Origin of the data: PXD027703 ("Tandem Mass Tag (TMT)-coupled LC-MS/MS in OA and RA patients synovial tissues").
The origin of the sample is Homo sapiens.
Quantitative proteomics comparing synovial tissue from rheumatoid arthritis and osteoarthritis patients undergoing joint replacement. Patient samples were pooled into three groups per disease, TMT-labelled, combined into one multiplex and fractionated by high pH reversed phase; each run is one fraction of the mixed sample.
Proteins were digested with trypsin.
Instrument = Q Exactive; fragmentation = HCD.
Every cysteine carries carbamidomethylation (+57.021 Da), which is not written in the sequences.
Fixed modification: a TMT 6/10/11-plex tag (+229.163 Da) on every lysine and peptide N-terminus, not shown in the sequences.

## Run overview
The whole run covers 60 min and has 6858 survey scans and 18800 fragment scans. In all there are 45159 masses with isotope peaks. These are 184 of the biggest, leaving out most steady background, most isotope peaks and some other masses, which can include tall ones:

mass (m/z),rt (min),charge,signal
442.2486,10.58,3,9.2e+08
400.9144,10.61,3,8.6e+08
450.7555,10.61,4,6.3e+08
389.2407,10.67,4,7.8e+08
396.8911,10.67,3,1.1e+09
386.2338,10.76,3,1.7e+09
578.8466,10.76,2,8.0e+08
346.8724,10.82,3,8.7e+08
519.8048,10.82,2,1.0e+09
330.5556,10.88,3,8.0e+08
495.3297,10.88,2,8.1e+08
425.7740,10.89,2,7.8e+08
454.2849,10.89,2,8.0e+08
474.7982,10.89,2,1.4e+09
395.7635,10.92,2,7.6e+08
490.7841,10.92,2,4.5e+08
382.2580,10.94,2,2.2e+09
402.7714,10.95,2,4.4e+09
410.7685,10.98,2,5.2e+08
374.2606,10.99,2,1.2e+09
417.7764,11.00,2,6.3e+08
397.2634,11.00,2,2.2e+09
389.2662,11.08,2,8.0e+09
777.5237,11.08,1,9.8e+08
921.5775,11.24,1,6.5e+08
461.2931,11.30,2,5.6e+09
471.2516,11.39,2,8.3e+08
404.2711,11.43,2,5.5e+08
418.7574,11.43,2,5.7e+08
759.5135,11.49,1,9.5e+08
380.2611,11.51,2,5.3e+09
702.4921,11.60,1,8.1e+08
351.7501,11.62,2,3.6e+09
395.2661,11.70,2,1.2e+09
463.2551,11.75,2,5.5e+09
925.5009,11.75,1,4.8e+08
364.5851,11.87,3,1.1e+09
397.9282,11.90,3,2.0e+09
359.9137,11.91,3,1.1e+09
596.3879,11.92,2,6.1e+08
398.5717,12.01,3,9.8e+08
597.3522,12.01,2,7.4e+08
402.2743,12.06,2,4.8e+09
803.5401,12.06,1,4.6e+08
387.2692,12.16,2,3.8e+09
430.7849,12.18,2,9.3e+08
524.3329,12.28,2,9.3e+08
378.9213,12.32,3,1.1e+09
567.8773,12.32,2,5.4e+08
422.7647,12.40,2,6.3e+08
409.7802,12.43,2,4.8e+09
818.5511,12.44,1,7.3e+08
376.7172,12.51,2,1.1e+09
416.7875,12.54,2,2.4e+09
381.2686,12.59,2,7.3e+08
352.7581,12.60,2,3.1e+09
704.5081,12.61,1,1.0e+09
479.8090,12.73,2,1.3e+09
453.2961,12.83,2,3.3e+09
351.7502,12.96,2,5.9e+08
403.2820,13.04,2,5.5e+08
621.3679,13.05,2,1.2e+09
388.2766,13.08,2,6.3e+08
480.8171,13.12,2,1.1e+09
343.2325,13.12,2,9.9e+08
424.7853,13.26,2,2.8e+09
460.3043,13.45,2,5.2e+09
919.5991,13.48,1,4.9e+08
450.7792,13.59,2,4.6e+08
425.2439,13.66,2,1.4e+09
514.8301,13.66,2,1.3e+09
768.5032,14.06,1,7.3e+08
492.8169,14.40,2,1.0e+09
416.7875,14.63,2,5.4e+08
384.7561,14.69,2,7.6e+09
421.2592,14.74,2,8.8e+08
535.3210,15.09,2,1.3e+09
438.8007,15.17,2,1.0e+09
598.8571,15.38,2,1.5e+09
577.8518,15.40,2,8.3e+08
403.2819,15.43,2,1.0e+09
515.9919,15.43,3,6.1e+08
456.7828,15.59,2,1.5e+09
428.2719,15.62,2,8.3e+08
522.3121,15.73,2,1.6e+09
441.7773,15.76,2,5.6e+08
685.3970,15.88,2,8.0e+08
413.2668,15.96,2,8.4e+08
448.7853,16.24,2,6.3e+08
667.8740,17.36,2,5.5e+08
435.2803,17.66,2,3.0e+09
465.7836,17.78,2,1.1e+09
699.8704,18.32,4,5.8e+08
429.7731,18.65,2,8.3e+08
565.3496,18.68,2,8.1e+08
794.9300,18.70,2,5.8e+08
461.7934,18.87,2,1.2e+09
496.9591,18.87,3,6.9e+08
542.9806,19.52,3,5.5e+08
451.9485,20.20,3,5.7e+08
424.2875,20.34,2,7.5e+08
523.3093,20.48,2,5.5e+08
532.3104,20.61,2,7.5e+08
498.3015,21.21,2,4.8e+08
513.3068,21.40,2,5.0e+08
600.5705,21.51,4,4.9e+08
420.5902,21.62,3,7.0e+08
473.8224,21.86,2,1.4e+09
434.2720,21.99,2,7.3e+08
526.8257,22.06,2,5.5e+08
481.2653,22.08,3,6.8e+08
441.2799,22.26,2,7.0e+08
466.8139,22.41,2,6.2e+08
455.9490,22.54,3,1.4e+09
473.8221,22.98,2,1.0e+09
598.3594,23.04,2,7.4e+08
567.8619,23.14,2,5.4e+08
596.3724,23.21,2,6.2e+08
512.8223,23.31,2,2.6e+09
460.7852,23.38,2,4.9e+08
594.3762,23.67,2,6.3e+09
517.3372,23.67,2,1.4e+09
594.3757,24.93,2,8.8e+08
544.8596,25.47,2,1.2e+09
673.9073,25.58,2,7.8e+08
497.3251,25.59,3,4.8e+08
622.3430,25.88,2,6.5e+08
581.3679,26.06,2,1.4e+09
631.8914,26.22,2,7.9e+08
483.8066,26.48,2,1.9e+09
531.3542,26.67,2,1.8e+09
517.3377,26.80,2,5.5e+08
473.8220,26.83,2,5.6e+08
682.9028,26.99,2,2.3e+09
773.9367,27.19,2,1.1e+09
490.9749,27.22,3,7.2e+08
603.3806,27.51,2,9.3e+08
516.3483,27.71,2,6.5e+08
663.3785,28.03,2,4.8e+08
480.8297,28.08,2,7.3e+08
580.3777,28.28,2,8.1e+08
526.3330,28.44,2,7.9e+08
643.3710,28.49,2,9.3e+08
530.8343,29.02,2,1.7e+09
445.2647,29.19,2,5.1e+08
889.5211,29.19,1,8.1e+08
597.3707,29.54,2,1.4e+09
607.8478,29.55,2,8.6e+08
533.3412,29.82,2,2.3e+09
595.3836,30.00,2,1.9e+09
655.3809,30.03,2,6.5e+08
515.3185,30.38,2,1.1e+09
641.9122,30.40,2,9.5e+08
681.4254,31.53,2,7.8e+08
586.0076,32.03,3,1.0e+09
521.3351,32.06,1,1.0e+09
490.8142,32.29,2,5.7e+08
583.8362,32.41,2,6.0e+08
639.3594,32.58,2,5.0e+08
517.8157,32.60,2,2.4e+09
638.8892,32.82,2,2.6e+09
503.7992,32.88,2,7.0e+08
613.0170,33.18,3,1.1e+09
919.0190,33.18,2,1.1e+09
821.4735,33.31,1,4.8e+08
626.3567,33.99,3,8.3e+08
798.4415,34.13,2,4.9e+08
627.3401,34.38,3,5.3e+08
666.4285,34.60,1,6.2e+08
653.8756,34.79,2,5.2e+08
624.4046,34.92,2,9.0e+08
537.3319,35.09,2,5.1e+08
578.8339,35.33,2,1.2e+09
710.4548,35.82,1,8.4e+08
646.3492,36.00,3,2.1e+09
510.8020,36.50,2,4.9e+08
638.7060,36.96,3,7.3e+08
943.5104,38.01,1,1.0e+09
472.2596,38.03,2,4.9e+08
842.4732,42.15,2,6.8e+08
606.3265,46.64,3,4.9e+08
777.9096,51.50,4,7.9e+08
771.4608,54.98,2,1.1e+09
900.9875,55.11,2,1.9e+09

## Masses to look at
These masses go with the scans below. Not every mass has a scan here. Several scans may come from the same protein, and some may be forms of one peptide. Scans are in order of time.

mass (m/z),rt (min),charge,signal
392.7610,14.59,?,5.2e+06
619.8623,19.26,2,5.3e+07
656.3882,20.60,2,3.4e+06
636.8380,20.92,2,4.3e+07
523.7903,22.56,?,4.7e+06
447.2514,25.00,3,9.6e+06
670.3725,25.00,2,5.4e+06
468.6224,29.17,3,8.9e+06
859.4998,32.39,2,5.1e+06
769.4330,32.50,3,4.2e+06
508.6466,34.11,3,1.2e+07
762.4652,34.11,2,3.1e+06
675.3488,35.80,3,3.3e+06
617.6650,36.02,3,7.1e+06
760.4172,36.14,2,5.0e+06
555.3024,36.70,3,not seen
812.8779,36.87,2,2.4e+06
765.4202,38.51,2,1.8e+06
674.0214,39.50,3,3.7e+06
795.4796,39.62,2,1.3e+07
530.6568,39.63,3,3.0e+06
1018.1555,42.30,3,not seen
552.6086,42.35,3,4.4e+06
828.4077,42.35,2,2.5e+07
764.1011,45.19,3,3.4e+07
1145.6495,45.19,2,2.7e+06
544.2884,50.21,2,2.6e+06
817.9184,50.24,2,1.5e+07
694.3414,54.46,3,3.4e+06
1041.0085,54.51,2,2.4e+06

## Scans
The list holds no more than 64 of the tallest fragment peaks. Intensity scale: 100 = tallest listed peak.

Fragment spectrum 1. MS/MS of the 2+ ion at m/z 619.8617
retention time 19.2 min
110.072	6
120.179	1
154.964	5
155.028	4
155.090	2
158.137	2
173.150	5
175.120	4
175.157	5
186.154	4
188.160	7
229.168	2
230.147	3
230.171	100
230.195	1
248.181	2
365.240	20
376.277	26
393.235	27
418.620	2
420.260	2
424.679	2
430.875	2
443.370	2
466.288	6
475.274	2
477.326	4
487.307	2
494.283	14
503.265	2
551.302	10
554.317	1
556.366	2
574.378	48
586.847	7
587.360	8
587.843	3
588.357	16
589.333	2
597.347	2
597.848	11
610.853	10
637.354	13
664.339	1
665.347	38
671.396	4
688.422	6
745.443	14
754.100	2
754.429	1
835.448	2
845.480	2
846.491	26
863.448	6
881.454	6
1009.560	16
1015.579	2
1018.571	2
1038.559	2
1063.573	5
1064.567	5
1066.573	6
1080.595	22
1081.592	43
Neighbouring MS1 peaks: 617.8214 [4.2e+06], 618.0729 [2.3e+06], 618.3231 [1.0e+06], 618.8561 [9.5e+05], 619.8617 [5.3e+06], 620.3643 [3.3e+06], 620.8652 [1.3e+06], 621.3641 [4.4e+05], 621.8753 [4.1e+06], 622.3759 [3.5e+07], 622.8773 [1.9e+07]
First choice: YTGNPTK, 99%
Source protein: Prenylcysteine oxidase 1 (PCYOX1, Q9UHG3)
Ion assignments:
y1 +K 376.277
y2 +T 477.326
y3 +P 574.378
y4 +N 688.422
y5 +G 745.443
y6 +T 846.491
b1 +Y 393.235
b2 +T 494.283
b3 +G 551.302
b4 +N 665.347
b6 +PT 863.448
y3-H2O 556.366
y4-NH3 671.396
a1 365.240
a2 466.288
a4 637.354
a6 835.448
parent-H2O^2 610.853
tag ion 230.171

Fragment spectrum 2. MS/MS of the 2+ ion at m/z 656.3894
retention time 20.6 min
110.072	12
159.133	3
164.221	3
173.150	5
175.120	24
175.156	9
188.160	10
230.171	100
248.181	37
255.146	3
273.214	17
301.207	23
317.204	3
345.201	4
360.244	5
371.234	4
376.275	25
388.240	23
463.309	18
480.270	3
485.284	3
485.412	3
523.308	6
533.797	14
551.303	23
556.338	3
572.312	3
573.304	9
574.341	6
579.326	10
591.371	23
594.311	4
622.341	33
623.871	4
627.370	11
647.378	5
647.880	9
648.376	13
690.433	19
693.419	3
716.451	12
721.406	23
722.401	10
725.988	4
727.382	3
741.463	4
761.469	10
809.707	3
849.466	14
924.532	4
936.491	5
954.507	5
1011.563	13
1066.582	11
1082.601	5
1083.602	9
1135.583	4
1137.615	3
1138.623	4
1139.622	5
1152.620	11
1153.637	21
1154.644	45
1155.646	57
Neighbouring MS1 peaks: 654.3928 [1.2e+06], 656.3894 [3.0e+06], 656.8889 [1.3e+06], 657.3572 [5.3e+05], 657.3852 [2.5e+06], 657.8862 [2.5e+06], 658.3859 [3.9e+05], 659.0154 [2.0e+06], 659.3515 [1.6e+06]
First choice: ASYAVQSK, 99%
Source protein: Moesin (MSN, P26038)
Ion assignments:
y1 +K 376.275
y2 +S 463.309
y3 +Q 591.371
y4 +V 690.433
y5 +A 761.469
y6 +Y 924.532
y7 +S 1011.563
b1 +A 301.207
b2 +S 388.240
b3 +Y 551.303
b4 +A 622.341
b5 +V 721.406
b6 +Q 849.466
b7 +S 936.491
y3-NH3 574.341
a1 273.214
a2 360.244
a3 523.308
parent-H2O^2 647.378
parent-NH3^2 647.880
tag ion 230.171
parent-NH3^2 13C 648.376

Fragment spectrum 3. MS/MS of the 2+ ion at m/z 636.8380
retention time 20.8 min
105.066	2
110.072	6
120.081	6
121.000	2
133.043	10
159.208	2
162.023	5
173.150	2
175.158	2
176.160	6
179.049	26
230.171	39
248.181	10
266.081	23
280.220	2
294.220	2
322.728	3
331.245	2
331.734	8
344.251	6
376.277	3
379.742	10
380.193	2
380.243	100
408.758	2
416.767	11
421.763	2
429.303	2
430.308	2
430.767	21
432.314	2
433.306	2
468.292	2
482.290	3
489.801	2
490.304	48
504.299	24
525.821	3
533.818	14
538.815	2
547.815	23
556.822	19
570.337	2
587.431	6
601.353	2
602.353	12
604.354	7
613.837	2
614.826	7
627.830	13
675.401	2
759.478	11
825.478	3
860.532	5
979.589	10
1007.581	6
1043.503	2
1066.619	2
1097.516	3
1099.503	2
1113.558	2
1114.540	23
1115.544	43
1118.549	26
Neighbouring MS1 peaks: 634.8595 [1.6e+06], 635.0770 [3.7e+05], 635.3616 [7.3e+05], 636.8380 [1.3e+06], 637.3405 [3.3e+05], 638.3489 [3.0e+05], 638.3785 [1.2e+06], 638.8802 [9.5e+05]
First choice: KGDTFSC, 90%
Source protein: Immunoglobulin heavy constant alpha 1 (IGHA1, P01876)
Ion assignments:
y1 +C 179.049
y2 +S 266.081
b1 +K 587.431
b3 +GD 759.478
b4 +T 860.532
b4^2 430.767
b5 +F 1007.581
b5^2 504.299
b6^2 +S 547.815
b4-H2O^2 421.763
b6-H2O^2 538.815
parent-H2O^2 627.830
imm. F 120.081
imm. C(cam) 133.043
tag ion 230.171

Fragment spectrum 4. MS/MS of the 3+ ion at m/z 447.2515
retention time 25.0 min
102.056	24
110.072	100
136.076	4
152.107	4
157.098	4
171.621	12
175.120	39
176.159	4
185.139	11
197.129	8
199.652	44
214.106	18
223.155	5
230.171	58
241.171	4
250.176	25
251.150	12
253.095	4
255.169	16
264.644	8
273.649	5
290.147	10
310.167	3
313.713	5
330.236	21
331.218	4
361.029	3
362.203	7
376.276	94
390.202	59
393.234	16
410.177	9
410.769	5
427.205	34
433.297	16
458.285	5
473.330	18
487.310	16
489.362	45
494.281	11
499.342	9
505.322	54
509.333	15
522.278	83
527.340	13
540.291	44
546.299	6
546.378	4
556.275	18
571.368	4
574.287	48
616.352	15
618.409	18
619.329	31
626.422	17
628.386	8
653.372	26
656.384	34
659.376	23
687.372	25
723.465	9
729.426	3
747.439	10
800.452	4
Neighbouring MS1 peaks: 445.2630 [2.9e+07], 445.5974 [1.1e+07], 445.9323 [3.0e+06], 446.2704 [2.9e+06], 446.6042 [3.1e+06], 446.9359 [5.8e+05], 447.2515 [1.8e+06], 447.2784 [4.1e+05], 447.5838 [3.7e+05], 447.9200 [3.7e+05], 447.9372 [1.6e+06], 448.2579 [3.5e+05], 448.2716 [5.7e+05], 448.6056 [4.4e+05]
First choice: CPSIILHDR, 99%
Source protein: Prenylcysteine oxidase 1 (PCYOX1, Q9UHG3)
Ion assignments:
y1 +R 175.120
y2 +D 290.147
y3 +H 427.205
y3^2 214.106
y4 +L 540.291
y5 +I 653.372
b1 +C 390.202
b3 +PS 574.287
b4 +I 687.372
b5 +I 800.452
y3-NH3 410.177
y4-H2O 522.278
b3-H2O 556.275
a1 362.203
a4 659.376
int. LH-CO 223.155
int. LH 251.150
int. HD 253.095
imm. H 110.072
tag ion 230.171

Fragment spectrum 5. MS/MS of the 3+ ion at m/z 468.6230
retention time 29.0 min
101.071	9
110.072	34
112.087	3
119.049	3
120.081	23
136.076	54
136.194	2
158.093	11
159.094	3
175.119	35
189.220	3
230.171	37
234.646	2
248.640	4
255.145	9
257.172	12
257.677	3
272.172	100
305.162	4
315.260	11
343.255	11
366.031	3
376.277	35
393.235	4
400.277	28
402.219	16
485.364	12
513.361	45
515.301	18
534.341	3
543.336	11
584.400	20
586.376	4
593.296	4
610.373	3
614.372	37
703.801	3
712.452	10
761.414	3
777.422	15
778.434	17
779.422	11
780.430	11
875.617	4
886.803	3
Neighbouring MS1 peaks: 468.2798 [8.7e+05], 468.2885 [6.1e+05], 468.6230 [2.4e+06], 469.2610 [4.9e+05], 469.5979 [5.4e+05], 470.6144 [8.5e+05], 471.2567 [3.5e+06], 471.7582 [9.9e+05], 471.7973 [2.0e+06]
First choice: no reliable match

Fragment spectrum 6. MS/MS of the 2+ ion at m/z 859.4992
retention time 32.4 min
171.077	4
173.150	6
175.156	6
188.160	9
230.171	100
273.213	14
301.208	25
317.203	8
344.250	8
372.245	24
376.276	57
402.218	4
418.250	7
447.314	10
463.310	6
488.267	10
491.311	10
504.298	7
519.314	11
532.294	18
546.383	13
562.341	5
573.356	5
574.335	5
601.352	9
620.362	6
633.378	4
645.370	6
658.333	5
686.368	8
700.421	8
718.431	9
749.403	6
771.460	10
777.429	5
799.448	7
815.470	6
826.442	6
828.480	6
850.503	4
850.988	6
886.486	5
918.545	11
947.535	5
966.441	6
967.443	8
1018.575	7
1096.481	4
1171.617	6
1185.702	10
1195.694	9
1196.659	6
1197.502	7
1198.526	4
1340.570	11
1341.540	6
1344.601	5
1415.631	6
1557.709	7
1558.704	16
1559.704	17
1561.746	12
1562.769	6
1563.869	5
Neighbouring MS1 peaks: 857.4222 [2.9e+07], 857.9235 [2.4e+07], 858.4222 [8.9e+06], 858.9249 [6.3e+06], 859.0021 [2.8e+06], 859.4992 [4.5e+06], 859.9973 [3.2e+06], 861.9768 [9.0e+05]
First choice: SGNIVAGIANESK, 98%
Source protein: GMP synthase [glutamine-hydrolyzing] (GMPS, P49915)
Ion assignments:
y1 +K 376.276
y2 +S 463.310
y5 +ANE 777.429
y7 +GI 947.535
y8 +A 1018.575
b1 +S 317.203
b3 +GN 488.267
b4 +I 601.352
b5 +V 700.421
b6 +A 771.460
b7 +G 828.480
y3-H2O 574.335
a4 573.356
parent-NH3^2 850.988
tag ion 230.171
Likely co-fragmented peptide: STNPGISIGDVAK, 2+, precursor 859.00. Ions: b2 418.250, y2 447.314, b3 532.294, y3 546.383, b5 686.368, y5 718.431, b6 799.448, b7 886.486, y7 918.545, b10 1171.617, y10 1185.702

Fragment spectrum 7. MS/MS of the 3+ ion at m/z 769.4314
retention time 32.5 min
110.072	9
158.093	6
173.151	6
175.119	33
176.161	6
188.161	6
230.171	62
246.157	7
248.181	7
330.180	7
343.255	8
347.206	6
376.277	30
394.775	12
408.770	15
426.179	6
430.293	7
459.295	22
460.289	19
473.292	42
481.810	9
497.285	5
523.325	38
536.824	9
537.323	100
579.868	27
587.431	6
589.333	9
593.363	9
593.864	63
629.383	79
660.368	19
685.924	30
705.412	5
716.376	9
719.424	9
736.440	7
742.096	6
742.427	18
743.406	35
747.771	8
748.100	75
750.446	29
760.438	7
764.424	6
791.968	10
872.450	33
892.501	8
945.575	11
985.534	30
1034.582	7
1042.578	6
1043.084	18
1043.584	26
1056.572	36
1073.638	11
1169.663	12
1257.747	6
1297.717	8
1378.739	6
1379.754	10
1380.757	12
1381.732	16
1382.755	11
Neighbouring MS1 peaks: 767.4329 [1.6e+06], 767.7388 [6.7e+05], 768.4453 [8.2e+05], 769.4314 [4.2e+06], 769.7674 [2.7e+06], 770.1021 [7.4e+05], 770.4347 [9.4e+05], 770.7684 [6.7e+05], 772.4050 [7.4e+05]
First choice: KTQEQLALEM(+15.99)AELTAR, 99%
Source protein: Moesin (MSN, P26038)
Ion assignments:
y1 +R 175.119
y2 +A 246.157
y3 +T 347.206
y4 +L 460.289
y5 +E 589.333
y6 +A 660.368
b1 +K 587.431
b3^2 +TQ 408.770
b4 +E 945.575
b4^2 473.292
b5 +Q 1073.638
b5^2 537.323
b6^2 +L 593.864
b7^2 +A 629.383
b8^2 +L 685.924
b9^2 +E 750.446
y1-NH3 158.093
y3-NH3 330.180
y7-CH4SO 743.406
y8-CH4SO 872.450
y9-CH4SO 985.534
y10-CH4SO 1056.572
y12-CH4SO 1297.717
parent-CH4SO^3 748.100
tag ion 230.171

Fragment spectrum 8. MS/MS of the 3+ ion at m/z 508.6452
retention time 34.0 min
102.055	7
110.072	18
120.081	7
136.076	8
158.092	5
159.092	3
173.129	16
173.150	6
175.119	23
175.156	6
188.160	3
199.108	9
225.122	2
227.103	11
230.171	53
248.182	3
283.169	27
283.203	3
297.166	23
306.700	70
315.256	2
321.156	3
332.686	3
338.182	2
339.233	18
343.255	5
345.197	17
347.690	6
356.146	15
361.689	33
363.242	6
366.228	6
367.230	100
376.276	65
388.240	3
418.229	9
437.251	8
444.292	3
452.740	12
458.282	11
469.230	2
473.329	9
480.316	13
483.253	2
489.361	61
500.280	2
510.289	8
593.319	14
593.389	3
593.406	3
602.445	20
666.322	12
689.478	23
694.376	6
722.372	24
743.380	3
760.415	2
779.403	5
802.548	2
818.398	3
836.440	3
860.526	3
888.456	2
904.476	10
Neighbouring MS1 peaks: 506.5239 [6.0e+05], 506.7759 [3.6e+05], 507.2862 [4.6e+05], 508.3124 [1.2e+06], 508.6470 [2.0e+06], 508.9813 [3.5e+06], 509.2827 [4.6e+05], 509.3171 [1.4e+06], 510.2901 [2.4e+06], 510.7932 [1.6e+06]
First choice: HPEELSLLK, 99%
Source protein: Fermitin family homolog 2 (FERMT2, Q96AC1)
Ion assignments:
y1 +K 376.276
y2 +L 489.361
y3 +L 602.445
y4 +S 689.478
b1 +H 367.230
b3 +PE 593.319
b3^2 297.166
b4 +E 722.372
b4^2 361.689
b5^2 +L 418.229
b6-H2O 904.476
b6-H2O^2 452.740
a1 339.233
a4 694.376
int. PE-CO 199.108
int. PE 227.103
int. PEE 356.146
int. PEEL 469.230
imm. E 102.055
imm. H 110.072
tag ion 230.171

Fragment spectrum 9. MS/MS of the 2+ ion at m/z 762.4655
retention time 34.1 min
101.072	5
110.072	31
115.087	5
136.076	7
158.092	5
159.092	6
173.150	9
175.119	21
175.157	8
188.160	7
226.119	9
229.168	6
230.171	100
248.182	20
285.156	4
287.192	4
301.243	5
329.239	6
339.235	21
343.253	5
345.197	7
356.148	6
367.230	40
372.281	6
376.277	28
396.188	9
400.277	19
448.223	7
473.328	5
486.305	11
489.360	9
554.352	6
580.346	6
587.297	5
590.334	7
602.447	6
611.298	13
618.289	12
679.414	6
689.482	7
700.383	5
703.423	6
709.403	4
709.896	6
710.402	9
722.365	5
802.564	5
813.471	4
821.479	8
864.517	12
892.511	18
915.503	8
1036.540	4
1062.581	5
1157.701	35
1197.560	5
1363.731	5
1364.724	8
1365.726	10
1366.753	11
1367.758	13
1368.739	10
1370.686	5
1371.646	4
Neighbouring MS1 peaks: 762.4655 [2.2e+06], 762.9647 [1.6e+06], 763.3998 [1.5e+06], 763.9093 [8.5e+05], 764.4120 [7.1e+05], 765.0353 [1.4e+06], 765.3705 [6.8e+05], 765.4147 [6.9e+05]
The same neutral mass as scan 8, at another charge and at about the same time. The peaks in common include scan 8's b1, b4, y1, y2, y3 and y4.
First choice: HPEELSLLK, 99%
Source protein: Fermitin family homolog 2 (FERMT2, Q96AC1)
Ion assignments:
y1 +K 376.277
y2 +L 489.360
y3 +L 602.447
y4 +S 689.482
y5 +L 802.564
y8 +PEE 1157.701
b1 +H 367.230
b4 +PEE 722.365
a1 339.235
int. PEE 356.148
imm. H 110.072
tag ion 230.171

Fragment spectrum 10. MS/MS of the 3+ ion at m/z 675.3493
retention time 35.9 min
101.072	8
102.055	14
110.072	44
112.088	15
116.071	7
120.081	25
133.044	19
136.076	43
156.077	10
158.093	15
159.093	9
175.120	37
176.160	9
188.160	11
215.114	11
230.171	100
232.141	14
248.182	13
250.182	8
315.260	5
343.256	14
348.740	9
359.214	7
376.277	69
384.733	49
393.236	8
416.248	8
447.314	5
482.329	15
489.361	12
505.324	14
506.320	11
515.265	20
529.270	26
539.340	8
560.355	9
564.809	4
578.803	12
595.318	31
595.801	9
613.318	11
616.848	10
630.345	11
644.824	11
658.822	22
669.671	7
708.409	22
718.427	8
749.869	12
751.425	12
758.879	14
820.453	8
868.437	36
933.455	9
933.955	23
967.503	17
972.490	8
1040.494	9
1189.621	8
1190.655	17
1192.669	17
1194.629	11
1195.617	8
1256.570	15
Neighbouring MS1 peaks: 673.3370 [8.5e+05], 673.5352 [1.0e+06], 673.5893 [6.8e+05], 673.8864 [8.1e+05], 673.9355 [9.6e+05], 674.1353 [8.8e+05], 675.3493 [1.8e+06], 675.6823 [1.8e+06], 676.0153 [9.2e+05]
First choice: LRPGDCEVCISYLGR, 99%
Source protein: Mesencephalic astrocyte-derived neurotrophic factor (MANF, P55145)
Ion assignments:
y1 +R 175.120
y2 +G 232.141
y5 +SYL 595.318
y6 +I 708.409
y7 +C 868.437
y8 +V 967.503
y10 +CE 1256.570
b1 +L 343.256
b2^2 +R 250.182
b5^2 +PGD 384.733
b7^2 +CE 529.270
b8^2 +V 578.803
b9^2 +C 658.822
b11^2 +IS 758.879
y1-NH3 158.093
y2-NH3 215.114
b2-NH3 482.329
b5-NH3 751.425
b7-NH3 1040.494
b11-H2O^2 749.869
a1 315.260
parent-NH3^3 669.671
imm. E 102.055
imm. R-NH3 112.088
imm. C(cam) 133.044
imm. Y 136.076
tag ion 230.171

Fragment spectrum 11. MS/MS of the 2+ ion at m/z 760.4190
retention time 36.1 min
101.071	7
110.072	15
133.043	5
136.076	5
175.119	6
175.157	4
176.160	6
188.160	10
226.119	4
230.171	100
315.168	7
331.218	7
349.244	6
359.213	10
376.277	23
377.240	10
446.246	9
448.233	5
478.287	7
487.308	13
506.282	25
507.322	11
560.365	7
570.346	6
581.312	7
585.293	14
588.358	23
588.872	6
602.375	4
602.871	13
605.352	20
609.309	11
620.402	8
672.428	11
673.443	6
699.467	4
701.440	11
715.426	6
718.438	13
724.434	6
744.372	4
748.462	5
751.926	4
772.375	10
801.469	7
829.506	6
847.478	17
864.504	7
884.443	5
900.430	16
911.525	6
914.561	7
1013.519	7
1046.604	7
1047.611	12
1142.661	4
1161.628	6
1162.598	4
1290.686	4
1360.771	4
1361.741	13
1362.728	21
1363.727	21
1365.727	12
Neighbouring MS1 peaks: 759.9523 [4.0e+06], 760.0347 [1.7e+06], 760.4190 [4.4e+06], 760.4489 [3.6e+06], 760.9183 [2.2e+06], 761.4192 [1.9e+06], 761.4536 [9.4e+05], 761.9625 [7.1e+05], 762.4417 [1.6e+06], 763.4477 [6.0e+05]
First choice: ESYYQLMK, 99%
Source protein: Spermidine synthase (SRM, P19623)
Ion assignments:
y1 +K 376.277
y2 +M 507.322
y3 +L 620.402
y4 +Q 748.462
y5 +Y 911.525
y7 +SY 1161.628
y7^2 581.312
b1 +E 359.213
b2 +S 446.246
b3 +Y 609.309
b4 +Y 772.375
b5 +Q 900.430
b6 +L 1013.519
a1 331.218
imm. Q 101.071
imm. Y 136.076
tag ion 230.171

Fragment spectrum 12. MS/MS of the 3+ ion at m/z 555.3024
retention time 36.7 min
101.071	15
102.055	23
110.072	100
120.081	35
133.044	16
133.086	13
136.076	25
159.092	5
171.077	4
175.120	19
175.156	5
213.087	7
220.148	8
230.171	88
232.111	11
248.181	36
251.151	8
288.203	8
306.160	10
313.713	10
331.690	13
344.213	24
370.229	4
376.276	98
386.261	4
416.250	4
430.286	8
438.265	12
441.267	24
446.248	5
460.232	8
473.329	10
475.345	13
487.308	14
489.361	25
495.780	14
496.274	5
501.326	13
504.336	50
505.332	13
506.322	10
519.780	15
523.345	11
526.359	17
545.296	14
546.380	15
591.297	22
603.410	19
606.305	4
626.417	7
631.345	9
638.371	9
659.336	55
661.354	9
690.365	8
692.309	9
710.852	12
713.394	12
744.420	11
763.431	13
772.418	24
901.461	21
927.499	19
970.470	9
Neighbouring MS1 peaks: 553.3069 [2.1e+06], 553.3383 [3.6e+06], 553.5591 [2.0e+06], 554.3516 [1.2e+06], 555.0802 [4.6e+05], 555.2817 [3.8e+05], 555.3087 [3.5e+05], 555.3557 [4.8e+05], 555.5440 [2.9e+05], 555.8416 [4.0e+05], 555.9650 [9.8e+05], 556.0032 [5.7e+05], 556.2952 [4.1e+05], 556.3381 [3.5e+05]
First choice: WENLECVQK, 99%
Source protein: Macrophage mannose receptor 1 (MRC1, P22897)
Ion assignments:
y1 +K 376.276
y2 +Q 504.336
y3 +V 603.410
y4 +C 763.431
b1 +W 416.250
b2 +E 545.296
b3 +N 659.336
b4 +L 772.418
b5 +E 901.461
y2-NH3 487.308
a3 631.345
a4 744.420
imm. Q 101.071
imm. E 102.055
imm. C(cam) 133.044
imm. W 159.092
tag ion 230.171

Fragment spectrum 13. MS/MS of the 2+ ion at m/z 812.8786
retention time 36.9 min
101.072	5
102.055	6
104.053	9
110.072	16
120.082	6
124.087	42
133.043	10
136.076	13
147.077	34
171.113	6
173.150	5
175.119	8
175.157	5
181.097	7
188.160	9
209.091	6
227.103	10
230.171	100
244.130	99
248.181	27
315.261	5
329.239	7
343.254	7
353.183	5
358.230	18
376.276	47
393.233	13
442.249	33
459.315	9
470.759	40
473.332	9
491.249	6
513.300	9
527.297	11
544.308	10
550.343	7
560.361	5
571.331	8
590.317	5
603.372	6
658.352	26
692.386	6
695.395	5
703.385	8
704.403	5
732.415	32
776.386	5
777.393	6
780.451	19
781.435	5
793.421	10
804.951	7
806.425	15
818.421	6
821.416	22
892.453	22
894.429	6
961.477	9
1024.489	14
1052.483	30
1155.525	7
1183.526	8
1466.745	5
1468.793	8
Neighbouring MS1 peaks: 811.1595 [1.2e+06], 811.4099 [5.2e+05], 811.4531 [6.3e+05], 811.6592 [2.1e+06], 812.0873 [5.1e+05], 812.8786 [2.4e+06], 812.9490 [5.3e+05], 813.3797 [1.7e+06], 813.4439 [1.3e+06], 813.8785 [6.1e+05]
First choice: QWNYACMPTPQ, 99%
Source protein: Dermatopontin (DPT, Q07507)
Ion assignments:
y1 +Q 147.077
y2 +P 244.130
b1 +Q 358.230
b2 +W 544.308
b3 +N 658.352
b4 +Y 821.416
b5 +A 892.453
b6 +C 1052.483
b7 +M 1183.526
y2-NH3 227.103
a4 793.421
a6 1024.489
a7 1155.525
imm. Q 101.072
imm. M 104.053
imm. C(cam) 133.043
imm. Y 136.076
tag ion 230.171

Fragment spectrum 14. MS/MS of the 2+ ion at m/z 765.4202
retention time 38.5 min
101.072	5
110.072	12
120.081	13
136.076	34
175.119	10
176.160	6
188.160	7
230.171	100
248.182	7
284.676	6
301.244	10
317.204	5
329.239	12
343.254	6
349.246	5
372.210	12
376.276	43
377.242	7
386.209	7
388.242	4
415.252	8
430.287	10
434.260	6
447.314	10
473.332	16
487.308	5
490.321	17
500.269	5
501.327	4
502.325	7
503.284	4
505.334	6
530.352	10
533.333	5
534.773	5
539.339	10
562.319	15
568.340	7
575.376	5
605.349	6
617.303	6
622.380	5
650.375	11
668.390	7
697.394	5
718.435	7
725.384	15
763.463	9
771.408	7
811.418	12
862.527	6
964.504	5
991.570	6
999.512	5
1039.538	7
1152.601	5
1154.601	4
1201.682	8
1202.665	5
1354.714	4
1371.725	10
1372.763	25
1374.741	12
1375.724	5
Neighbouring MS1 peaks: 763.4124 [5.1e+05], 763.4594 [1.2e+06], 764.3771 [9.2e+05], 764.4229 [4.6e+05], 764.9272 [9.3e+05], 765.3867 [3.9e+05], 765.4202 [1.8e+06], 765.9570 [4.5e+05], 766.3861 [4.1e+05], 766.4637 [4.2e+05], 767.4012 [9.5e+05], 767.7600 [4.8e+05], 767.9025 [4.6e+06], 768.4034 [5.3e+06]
First choice: FGVYDIDNK via the M+1 peak, 90%
Source protein: Copine-3 (CPNE3, O75131)
Ion assignments:
y1 +K 376.276
y2 +N 490.321
y3 +D 605.349
y4 +I 718.435
y8 1152.601
b1 +F 377.242
b2 +G 434.260
b3 +V 533.333
b5 +YD 811.418
b7 +ID 1039.538
a1 349.246
a3 505.334
imm. F 120.081
imm. Y 136.076
tag ion 230.171

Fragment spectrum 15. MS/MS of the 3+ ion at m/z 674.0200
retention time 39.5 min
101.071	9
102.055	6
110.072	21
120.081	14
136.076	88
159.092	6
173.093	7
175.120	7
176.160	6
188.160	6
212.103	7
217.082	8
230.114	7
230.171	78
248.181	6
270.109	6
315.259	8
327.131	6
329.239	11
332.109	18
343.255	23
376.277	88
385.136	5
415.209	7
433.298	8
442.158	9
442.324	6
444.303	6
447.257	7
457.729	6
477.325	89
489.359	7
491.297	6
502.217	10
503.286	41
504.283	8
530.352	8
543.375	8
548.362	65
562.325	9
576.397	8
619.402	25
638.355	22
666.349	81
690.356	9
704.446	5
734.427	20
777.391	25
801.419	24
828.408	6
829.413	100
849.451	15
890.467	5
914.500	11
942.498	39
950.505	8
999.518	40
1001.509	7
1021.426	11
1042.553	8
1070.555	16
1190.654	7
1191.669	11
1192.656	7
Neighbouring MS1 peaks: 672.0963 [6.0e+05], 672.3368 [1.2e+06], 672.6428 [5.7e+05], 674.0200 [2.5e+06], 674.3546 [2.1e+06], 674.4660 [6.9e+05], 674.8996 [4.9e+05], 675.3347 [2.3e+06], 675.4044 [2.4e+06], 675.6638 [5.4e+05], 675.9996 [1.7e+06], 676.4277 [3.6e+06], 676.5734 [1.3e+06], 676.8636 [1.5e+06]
First choice: LCYYIGATDDAATK, 99%
Source protein: Mesencephalic astrocyte-derived neurotrophic factor (MANF, P55145)
Ion assignments:
y1 +K 376.277
y2 +T 477.325
y3 +A 548.362
y4 +A 619.402
y5 +D 734.427
y6 +D 849.451
y7 +T 950.505
b1 +L 343.255
b2 +C 503.286
b3 +Y 666.349
b4 +Y 829.413
b5 +I 942.498
b6 +G 999.518
b7 +A 1070.555
y3-H2O 530.352
a1 315.259
a3 638.355
a4 801.419
a5 914.500
int. AT 173.093
int. GAT-H2O 212.103
int. TD 217.082
int. GAT 230.114
int. TDD 332.109
imm. Y 136.076
tag ion 230.171

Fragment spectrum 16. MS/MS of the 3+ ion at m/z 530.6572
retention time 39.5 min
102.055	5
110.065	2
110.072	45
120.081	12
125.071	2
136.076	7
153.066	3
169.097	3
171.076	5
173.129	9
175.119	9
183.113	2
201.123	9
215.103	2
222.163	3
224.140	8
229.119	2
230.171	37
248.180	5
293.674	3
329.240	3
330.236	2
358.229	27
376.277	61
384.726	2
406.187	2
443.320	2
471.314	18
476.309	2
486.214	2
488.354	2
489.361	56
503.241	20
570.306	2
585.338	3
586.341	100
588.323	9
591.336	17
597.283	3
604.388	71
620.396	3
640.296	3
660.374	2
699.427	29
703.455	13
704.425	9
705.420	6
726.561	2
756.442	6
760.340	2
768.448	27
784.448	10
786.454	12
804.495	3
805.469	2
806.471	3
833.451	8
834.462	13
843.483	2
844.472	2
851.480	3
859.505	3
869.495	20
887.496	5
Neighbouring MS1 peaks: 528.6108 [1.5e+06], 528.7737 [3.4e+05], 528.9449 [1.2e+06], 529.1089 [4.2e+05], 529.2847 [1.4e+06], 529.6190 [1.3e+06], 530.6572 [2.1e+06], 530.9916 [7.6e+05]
First choice: QIDLSTVDLK, 99%
Source protein: Mesencephalic astrocyte-derived neurotrophic factor (MANF, P55145)
Ion assignments:
y1 +K 376.277
y2 +L 489.361
y3 +D 604.388
y4 +V 703.455
b1 +Q 358.229
b2 +I 471.314
b3 +D 586.341
b4 +L 699.427
b5 +S 786.454
b5-H2O 768.448
b6-H2O 869.495
a1 330.236
a2 443.320
int. LS-CO 173.129
int. LS-H2O 183.113
int. LS 201.123
int. VD 215.103
int. ID 229.119
tag ion 230.171
Likely co-fragmented peptide: VFDLELHPACR, 3+, precursor 529.28. Ions: y1 175.119, y3 406.187, b2 476.309, y4 503.241, b3 591.336, y5 640.296

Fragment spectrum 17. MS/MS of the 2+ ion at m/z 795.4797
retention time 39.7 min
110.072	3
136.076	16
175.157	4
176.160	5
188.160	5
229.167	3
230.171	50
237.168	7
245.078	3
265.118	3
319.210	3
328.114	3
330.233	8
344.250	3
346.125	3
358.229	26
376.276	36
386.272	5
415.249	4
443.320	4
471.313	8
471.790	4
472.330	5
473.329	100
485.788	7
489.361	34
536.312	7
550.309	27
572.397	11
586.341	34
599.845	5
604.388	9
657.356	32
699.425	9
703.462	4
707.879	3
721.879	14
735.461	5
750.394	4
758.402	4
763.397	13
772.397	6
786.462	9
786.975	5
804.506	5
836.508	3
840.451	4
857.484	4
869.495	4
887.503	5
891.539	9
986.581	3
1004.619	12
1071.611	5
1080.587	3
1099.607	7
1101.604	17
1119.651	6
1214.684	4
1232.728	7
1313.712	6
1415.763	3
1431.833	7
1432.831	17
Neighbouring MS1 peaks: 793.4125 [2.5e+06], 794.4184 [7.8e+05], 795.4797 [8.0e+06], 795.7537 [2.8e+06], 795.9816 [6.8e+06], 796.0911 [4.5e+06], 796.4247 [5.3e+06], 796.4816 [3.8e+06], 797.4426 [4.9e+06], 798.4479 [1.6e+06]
Same neutral mass as scan 16, in a different charge state and at about the same time. Recurring here: that scan's b2, b3, b4, b5, y1, y2, y3 and y4.
First choice: QIDLSTVDLK, 99%
Source protein: Mesencephalic astrocyte-derived neurotrophic factor (MANF, P55145)
Ion assignments:
y1 +K 376.276
y2 +L 489.361
y3 +D 604.388
y4 +V 703.462
y5 +T 804.506
y6 +S 891.539
y7 +L 1004.619
y8 +D 1119.651
y9 +I 1232.728
b1 +Q 358.229
b2 +I 471.313
b3 +D 586.341
b4 +L 699.425
b5 +S 786.462
b6 +T 887.503
b7 +V 986.581
b8 +D 1101.604
b9 +L 1214.684
y2-NH3 472.330
b6-H2O 869.495
a1 330.233
a2 443.320
parent-NH3^2 786.975
tag ion 230.171

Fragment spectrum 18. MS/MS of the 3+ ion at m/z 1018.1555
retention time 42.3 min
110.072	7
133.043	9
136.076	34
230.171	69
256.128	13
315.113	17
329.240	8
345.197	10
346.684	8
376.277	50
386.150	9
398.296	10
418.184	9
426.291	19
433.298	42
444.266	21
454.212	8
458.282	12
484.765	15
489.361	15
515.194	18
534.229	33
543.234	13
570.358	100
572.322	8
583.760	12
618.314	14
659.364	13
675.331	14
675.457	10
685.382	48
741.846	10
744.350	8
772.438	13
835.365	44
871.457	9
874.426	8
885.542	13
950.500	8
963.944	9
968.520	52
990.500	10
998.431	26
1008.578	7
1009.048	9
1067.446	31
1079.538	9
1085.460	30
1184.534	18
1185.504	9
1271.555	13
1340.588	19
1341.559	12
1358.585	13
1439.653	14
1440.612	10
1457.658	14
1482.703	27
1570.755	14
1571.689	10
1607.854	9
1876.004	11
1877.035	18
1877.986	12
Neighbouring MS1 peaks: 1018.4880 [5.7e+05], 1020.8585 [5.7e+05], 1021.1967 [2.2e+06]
First choice: DLCGCYSVSSVLPGCAEPWN(+0.98)HGK, 99%
Source protein: Immunoglobulin heavy constant alpha 1 (IGHA1, P01876)
Ion assignments:
y1 +K 376.277
y2 +G 433.298
y3 +H 570.358
y4 +N(+0.98) 685.382
y5 +W 871.457
y6 +P 968.520
y6^2 484.765
y11 1482.703
y11^2 741.846
b1 +D 345.197
b2 +L 458.282
b3 +C 618.314
b4 +G 675.331
b5 +C 835.365
b6 +Y 998.431
b7 +S 1085.460
b8 +V 1184.534
b9 +S 1271.555
b10 +S 1358.585
b11 +V 1457.658
b12 +L 1570.755
y7-H2O 1079.538
b7-H2O 1067.446
b10-H2O 1340.588
b11-H2O 1439.653
int. PGC 315.113
int. PGCA 386.150
int. PGCAE 515.194
imm. H 110.072
imm. C(cam) 133.043
imm. Y 136.076
tag ion 230.171

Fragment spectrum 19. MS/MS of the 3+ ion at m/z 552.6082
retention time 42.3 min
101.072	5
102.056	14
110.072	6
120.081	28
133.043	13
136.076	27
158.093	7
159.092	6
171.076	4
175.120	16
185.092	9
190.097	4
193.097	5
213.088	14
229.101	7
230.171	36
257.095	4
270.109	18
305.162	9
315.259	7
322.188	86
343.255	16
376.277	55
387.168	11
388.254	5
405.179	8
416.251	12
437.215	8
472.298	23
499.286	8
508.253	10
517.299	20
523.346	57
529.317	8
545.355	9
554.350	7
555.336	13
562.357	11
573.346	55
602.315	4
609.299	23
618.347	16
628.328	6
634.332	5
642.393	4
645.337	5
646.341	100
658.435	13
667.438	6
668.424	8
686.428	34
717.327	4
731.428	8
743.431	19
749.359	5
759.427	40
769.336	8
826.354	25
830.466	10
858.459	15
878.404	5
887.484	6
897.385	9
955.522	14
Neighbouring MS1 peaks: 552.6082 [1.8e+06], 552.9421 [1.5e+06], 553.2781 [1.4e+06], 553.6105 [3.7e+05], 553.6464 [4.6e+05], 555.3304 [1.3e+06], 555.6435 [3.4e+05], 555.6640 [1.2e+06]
First choice: WTELAGCTADFR, 99%
Source protein: Vesicular integral-membrane protein VIP36 (LMAN2, Q12907)
Ion assignments:
y1 +R 175.120
y2 +F 322.188
y3 +D 437.215
y4 +A 508.253
y5 +T 609.299
y6 +C 769.336
y7 +G 826.354
y8 +A 897.385
b1 +W 416.251
b2 +T 517.299
b3 +E 646.341
b4 +L 759.427
b5 +A 830.466
b6 +G 887.484
y1-NH3 158.093
y2-NH3 305.162
b2-H2O 499.286
b3-H2O 628.328
a1 388.254
a3 618.347
a4 731.428
imm. E 102.056
imm. F 120.081
imm. C(cam) 133.043
imm. W 159.092
tag ion 230.171

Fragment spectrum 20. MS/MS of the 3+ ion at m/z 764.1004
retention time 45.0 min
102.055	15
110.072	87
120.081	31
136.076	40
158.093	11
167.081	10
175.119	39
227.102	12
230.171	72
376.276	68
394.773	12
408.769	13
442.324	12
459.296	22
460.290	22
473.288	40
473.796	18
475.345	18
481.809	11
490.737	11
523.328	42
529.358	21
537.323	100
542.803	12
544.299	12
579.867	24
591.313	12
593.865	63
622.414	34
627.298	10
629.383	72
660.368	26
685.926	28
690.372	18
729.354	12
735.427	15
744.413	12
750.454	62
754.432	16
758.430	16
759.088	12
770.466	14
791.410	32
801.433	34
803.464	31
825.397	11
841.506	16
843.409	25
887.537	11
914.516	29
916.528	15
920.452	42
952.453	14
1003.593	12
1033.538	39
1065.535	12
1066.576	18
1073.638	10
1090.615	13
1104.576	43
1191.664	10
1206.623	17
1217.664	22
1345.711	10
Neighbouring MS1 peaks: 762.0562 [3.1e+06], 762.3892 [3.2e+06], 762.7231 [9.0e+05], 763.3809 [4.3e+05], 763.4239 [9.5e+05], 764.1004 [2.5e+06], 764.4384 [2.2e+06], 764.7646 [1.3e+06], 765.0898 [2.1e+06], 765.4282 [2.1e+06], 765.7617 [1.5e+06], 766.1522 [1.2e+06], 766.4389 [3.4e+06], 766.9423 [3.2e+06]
Against scan 7, this peptide measures about 15.99 Da lighter. The peaks in common include scan 7's b5^2, b6^2, b7^2, b8^2, b9^2, y1, y4 and y6.
First choice: KTQEQLALEMAELTAR, 99%
Source protein: Moesin (MSN, P26038)
Ion assignments:
y1 +R 175.119
y4 +LTA 460.290
y6 +AE 660.368
y7 +M 791.410
y8 +E 920.452
y9 +L 1033.538
y10 +A 1104.576
y11 +L 1217.664
y12 +Q 1345.711
b3^2 +KTQ 408.769
b5 +EQ 1073.638
b5^2 537.323
b6^2 +L 593.865
b7^2 +A 629.383
b8^2 +L 685.926
b9^2 +E 750.454
y1-NH3 158.093
parent-NH3^3 758.430
imm. E 102.055
tag ion 230.171

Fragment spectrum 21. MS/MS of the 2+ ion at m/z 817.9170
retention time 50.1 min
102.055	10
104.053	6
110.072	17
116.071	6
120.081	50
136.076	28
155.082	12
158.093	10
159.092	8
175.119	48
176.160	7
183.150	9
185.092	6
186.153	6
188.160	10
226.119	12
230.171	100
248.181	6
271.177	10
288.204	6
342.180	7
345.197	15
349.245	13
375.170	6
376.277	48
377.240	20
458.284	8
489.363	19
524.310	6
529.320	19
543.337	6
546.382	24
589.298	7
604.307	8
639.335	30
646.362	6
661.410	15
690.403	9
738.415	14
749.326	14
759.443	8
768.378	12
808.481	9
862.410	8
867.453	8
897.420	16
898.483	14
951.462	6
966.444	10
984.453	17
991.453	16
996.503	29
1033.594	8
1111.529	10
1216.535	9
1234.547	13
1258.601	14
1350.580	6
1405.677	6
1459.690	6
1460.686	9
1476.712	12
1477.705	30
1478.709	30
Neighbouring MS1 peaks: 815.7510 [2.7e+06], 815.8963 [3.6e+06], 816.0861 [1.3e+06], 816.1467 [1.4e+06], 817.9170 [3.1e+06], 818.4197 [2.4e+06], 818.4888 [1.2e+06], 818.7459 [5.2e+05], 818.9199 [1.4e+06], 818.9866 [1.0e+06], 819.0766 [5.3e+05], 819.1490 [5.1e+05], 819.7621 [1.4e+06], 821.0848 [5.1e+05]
First choice: FFDEESYSLLR, 99%
Source protein: Translocon-associated protein subunit delta (SSR4, P51571)
Ion assignments:
y1 +R 175.119
y2 +L 288.204
y6 738.415
y7 +E 867.453
y8 +E 996.503
y9 +D 1111.529
y10 +F 1258.601
b1 +F 377.240
b2 +F 524.310
b3 +D 639.335
b4 +E 768.378
b5 +E 897.420
b6 +S 984.453
b8 +YS 1234.547
y1-NH3 158.093
y2-NH3 271.177
b6-H2O 966.444
b8-H2O 1216.535
a1 349.245
imm. E 102.055
imm. F 120.081
imm. Y 136.076
tag ion 230.171

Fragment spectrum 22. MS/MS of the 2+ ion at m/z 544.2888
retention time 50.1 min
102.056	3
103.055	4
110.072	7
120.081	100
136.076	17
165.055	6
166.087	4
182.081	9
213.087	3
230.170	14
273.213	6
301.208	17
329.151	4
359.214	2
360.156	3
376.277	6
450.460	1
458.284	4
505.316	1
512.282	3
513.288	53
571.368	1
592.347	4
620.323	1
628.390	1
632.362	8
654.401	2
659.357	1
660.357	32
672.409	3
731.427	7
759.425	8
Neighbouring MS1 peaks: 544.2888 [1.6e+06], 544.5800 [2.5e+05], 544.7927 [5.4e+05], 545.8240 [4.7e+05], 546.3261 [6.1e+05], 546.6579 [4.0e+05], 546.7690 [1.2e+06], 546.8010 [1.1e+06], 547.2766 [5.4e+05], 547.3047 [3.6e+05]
First choice: APDFVFY, 95%
Source protein: Moesin (MSN, P26038) (or a close relative)
Ion assignments:
y1 +Y 182.081
y2 +F 329.151
b1 +A 301.208
b3 +PD 513.288
b4 +F 660.357
b5 +V 759.425
a1 273.213
a4 632.362
a5 731.427
int. PD 213.087
int. PDF 360.156
imm. F 120.081
imm. Y 136.076
tag ion 230.170

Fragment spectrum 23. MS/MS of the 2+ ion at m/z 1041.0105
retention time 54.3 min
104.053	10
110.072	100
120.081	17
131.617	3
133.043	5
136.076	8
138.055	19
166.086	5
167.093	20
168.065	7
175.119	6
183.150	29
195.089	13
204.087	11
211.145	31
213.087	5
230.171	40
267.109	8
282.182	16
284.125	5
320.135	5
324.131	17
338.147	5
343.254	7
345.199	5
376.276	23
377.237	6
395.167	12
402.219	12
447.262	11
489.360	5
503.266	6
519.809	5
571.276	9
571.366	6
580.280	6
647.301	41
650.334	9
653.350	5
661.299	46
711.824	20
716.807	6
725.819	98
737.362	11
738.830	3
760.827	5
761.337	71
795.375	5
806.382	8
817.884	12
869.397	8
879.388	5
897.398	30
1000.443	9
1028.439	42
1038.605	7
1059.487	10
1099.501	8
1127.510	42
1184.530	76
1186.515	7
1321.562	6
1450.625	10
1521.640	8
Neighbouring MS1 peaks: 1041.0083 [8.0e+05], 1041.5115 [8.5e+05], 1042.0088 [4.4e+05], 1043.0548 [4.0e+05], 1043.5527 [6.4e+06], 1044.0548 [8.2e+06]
First choice: GDTFSCMVGHEALPLAF, 99%
Source protein: Immunoglobulin heavy constant alpha 1 (IGHA1, P01876)
Ion assignments:
y1 +F 166.086
y4 +PLA 447.262
b2 +GD 402.219
b3 +T 503.266
b4 +F 650.334
b5 +S 737.362
b6 +C 897.398
b7 +M 1028.439
b8 +V 1127.510
b9 +G 1184.530
b10^2 +H 661.299
b11 +E 1450.625
b11^2 725.819
b12^2 +A 761.337
b13^2 +L 817.884
b6-H2O 879.388
b11-H2O^2 716.807
a6 869.397
a7 1000.443
int. GH-CO 167.093
int. LP-CO 183.150
int. GH 195.089
int. LP 211.145
int. HE 267.109
int. ALP 282.182
int. HEA-H2O 320.135
int. GHE 324.131
int. HEA 338.147
int. GHEA 395.167
imm. M 104.053
imm. H 110.072
imm. F 120.081
imm. C(cam) 133.043
tag ion 230.171

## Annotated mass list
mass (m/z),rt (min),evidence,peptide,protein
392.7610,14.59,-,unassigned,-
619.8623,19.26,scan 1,YTGNPTK,PCYOX1
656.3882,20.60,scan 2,ASYAVQSK,MSN
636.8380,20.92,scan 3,KGDTFSC,IGHA1
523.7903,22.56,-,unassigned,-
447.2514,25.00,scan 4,CPSIILHDR,PCYOX1
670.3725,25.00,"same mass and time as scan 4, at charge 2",CPSIILHDR,PCYOX1
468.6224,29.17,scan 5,unassigned,-
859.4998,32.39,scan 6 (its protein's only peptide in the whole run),SGNIVAGIANESK,GMPS (rests on one peptide)
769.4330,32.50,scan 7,KTQEQLALEM(+15.99)AELTAR,MSN
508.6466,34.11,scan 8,HPEELSLLK,FERMT2
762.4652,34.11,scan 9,HPEELSLLK,FERMT2
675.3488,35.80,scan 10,LRPGDCEVCISYLGR,MANF
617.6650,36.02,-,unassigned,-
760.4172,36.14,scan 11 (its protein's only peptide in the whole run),ESYYQLMK,SRM (rests on one peptide)
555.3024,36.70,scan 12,WENLECVQK,MRC1
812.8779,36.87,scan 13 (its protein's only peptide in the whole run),QWNYACMPTPQ,DPT (rests on one peptide)
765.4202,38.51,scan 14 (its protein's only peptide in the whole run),FGVYDIDNK via the M+1 peak,CPNE3 (rests on one peptide)
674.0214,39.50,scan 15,LCYYIGATDDAATK,MANF
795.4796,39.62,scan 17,QIDLSTVDLK,MANF
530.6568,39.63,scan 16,QIDLSTVDLK,MANF
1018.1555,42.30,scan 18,DLCGCYSVSSVLPGCAEPWN(+0.98)HGK,IGHA1
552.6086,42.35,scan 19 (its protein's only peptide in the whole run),WTELAGCTADFR,LMAN2 (rests on one peptide)
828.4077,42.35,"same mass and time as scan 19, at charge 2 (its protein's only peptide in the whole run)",WTELAGCTADFR,LMAN2 (rests on one peptide)
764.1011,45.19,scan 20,KTQEQLALEMAELTAR,MSN
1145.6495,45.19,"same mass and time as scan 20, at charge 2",KTQEQLALEMAELTAR,MSN
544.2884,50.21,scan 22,APDFVFY,MSN (or a close relative)
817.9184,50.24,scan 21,FFDEESYSLLR,SSR4
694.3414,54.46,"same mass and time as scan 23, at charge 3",GDTFSCMVGHEALPLAF,IGHA1
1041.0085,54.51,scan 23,GDTFSCMVGHEALPLAF,IGHA1

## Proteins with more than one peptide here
- Scans 1 and 4: 2 peptides of Prenylcysteine oxidase 1 (PCYOX1, Q9UHG3). These scans cover residues 285-291 and 445-453 of its 505 residues.
- Scans 2, 7, 20 and 22: 3 peptides of Moesin (MSN, P26038). These scans cover residues 126-133, 264-270 and 412-427 of its 577 residues. 1 of the peptides could also come from a close relative.
- Scans 3, 18 and 23: 3 peptides of Immunoglobulin heavy constant alpha 1 (IGHA1, P01876). These scans cover residues 178-200 and 307-324 of its 398 residues.
- Scans 10, 15, 16 and 17: 3 peptides of Mesencephalic astrocyte-derived neurotrophic factor (MANF, P55145). These scans cover residues 25-39, 74-87 and 124-133 of its 182 residues.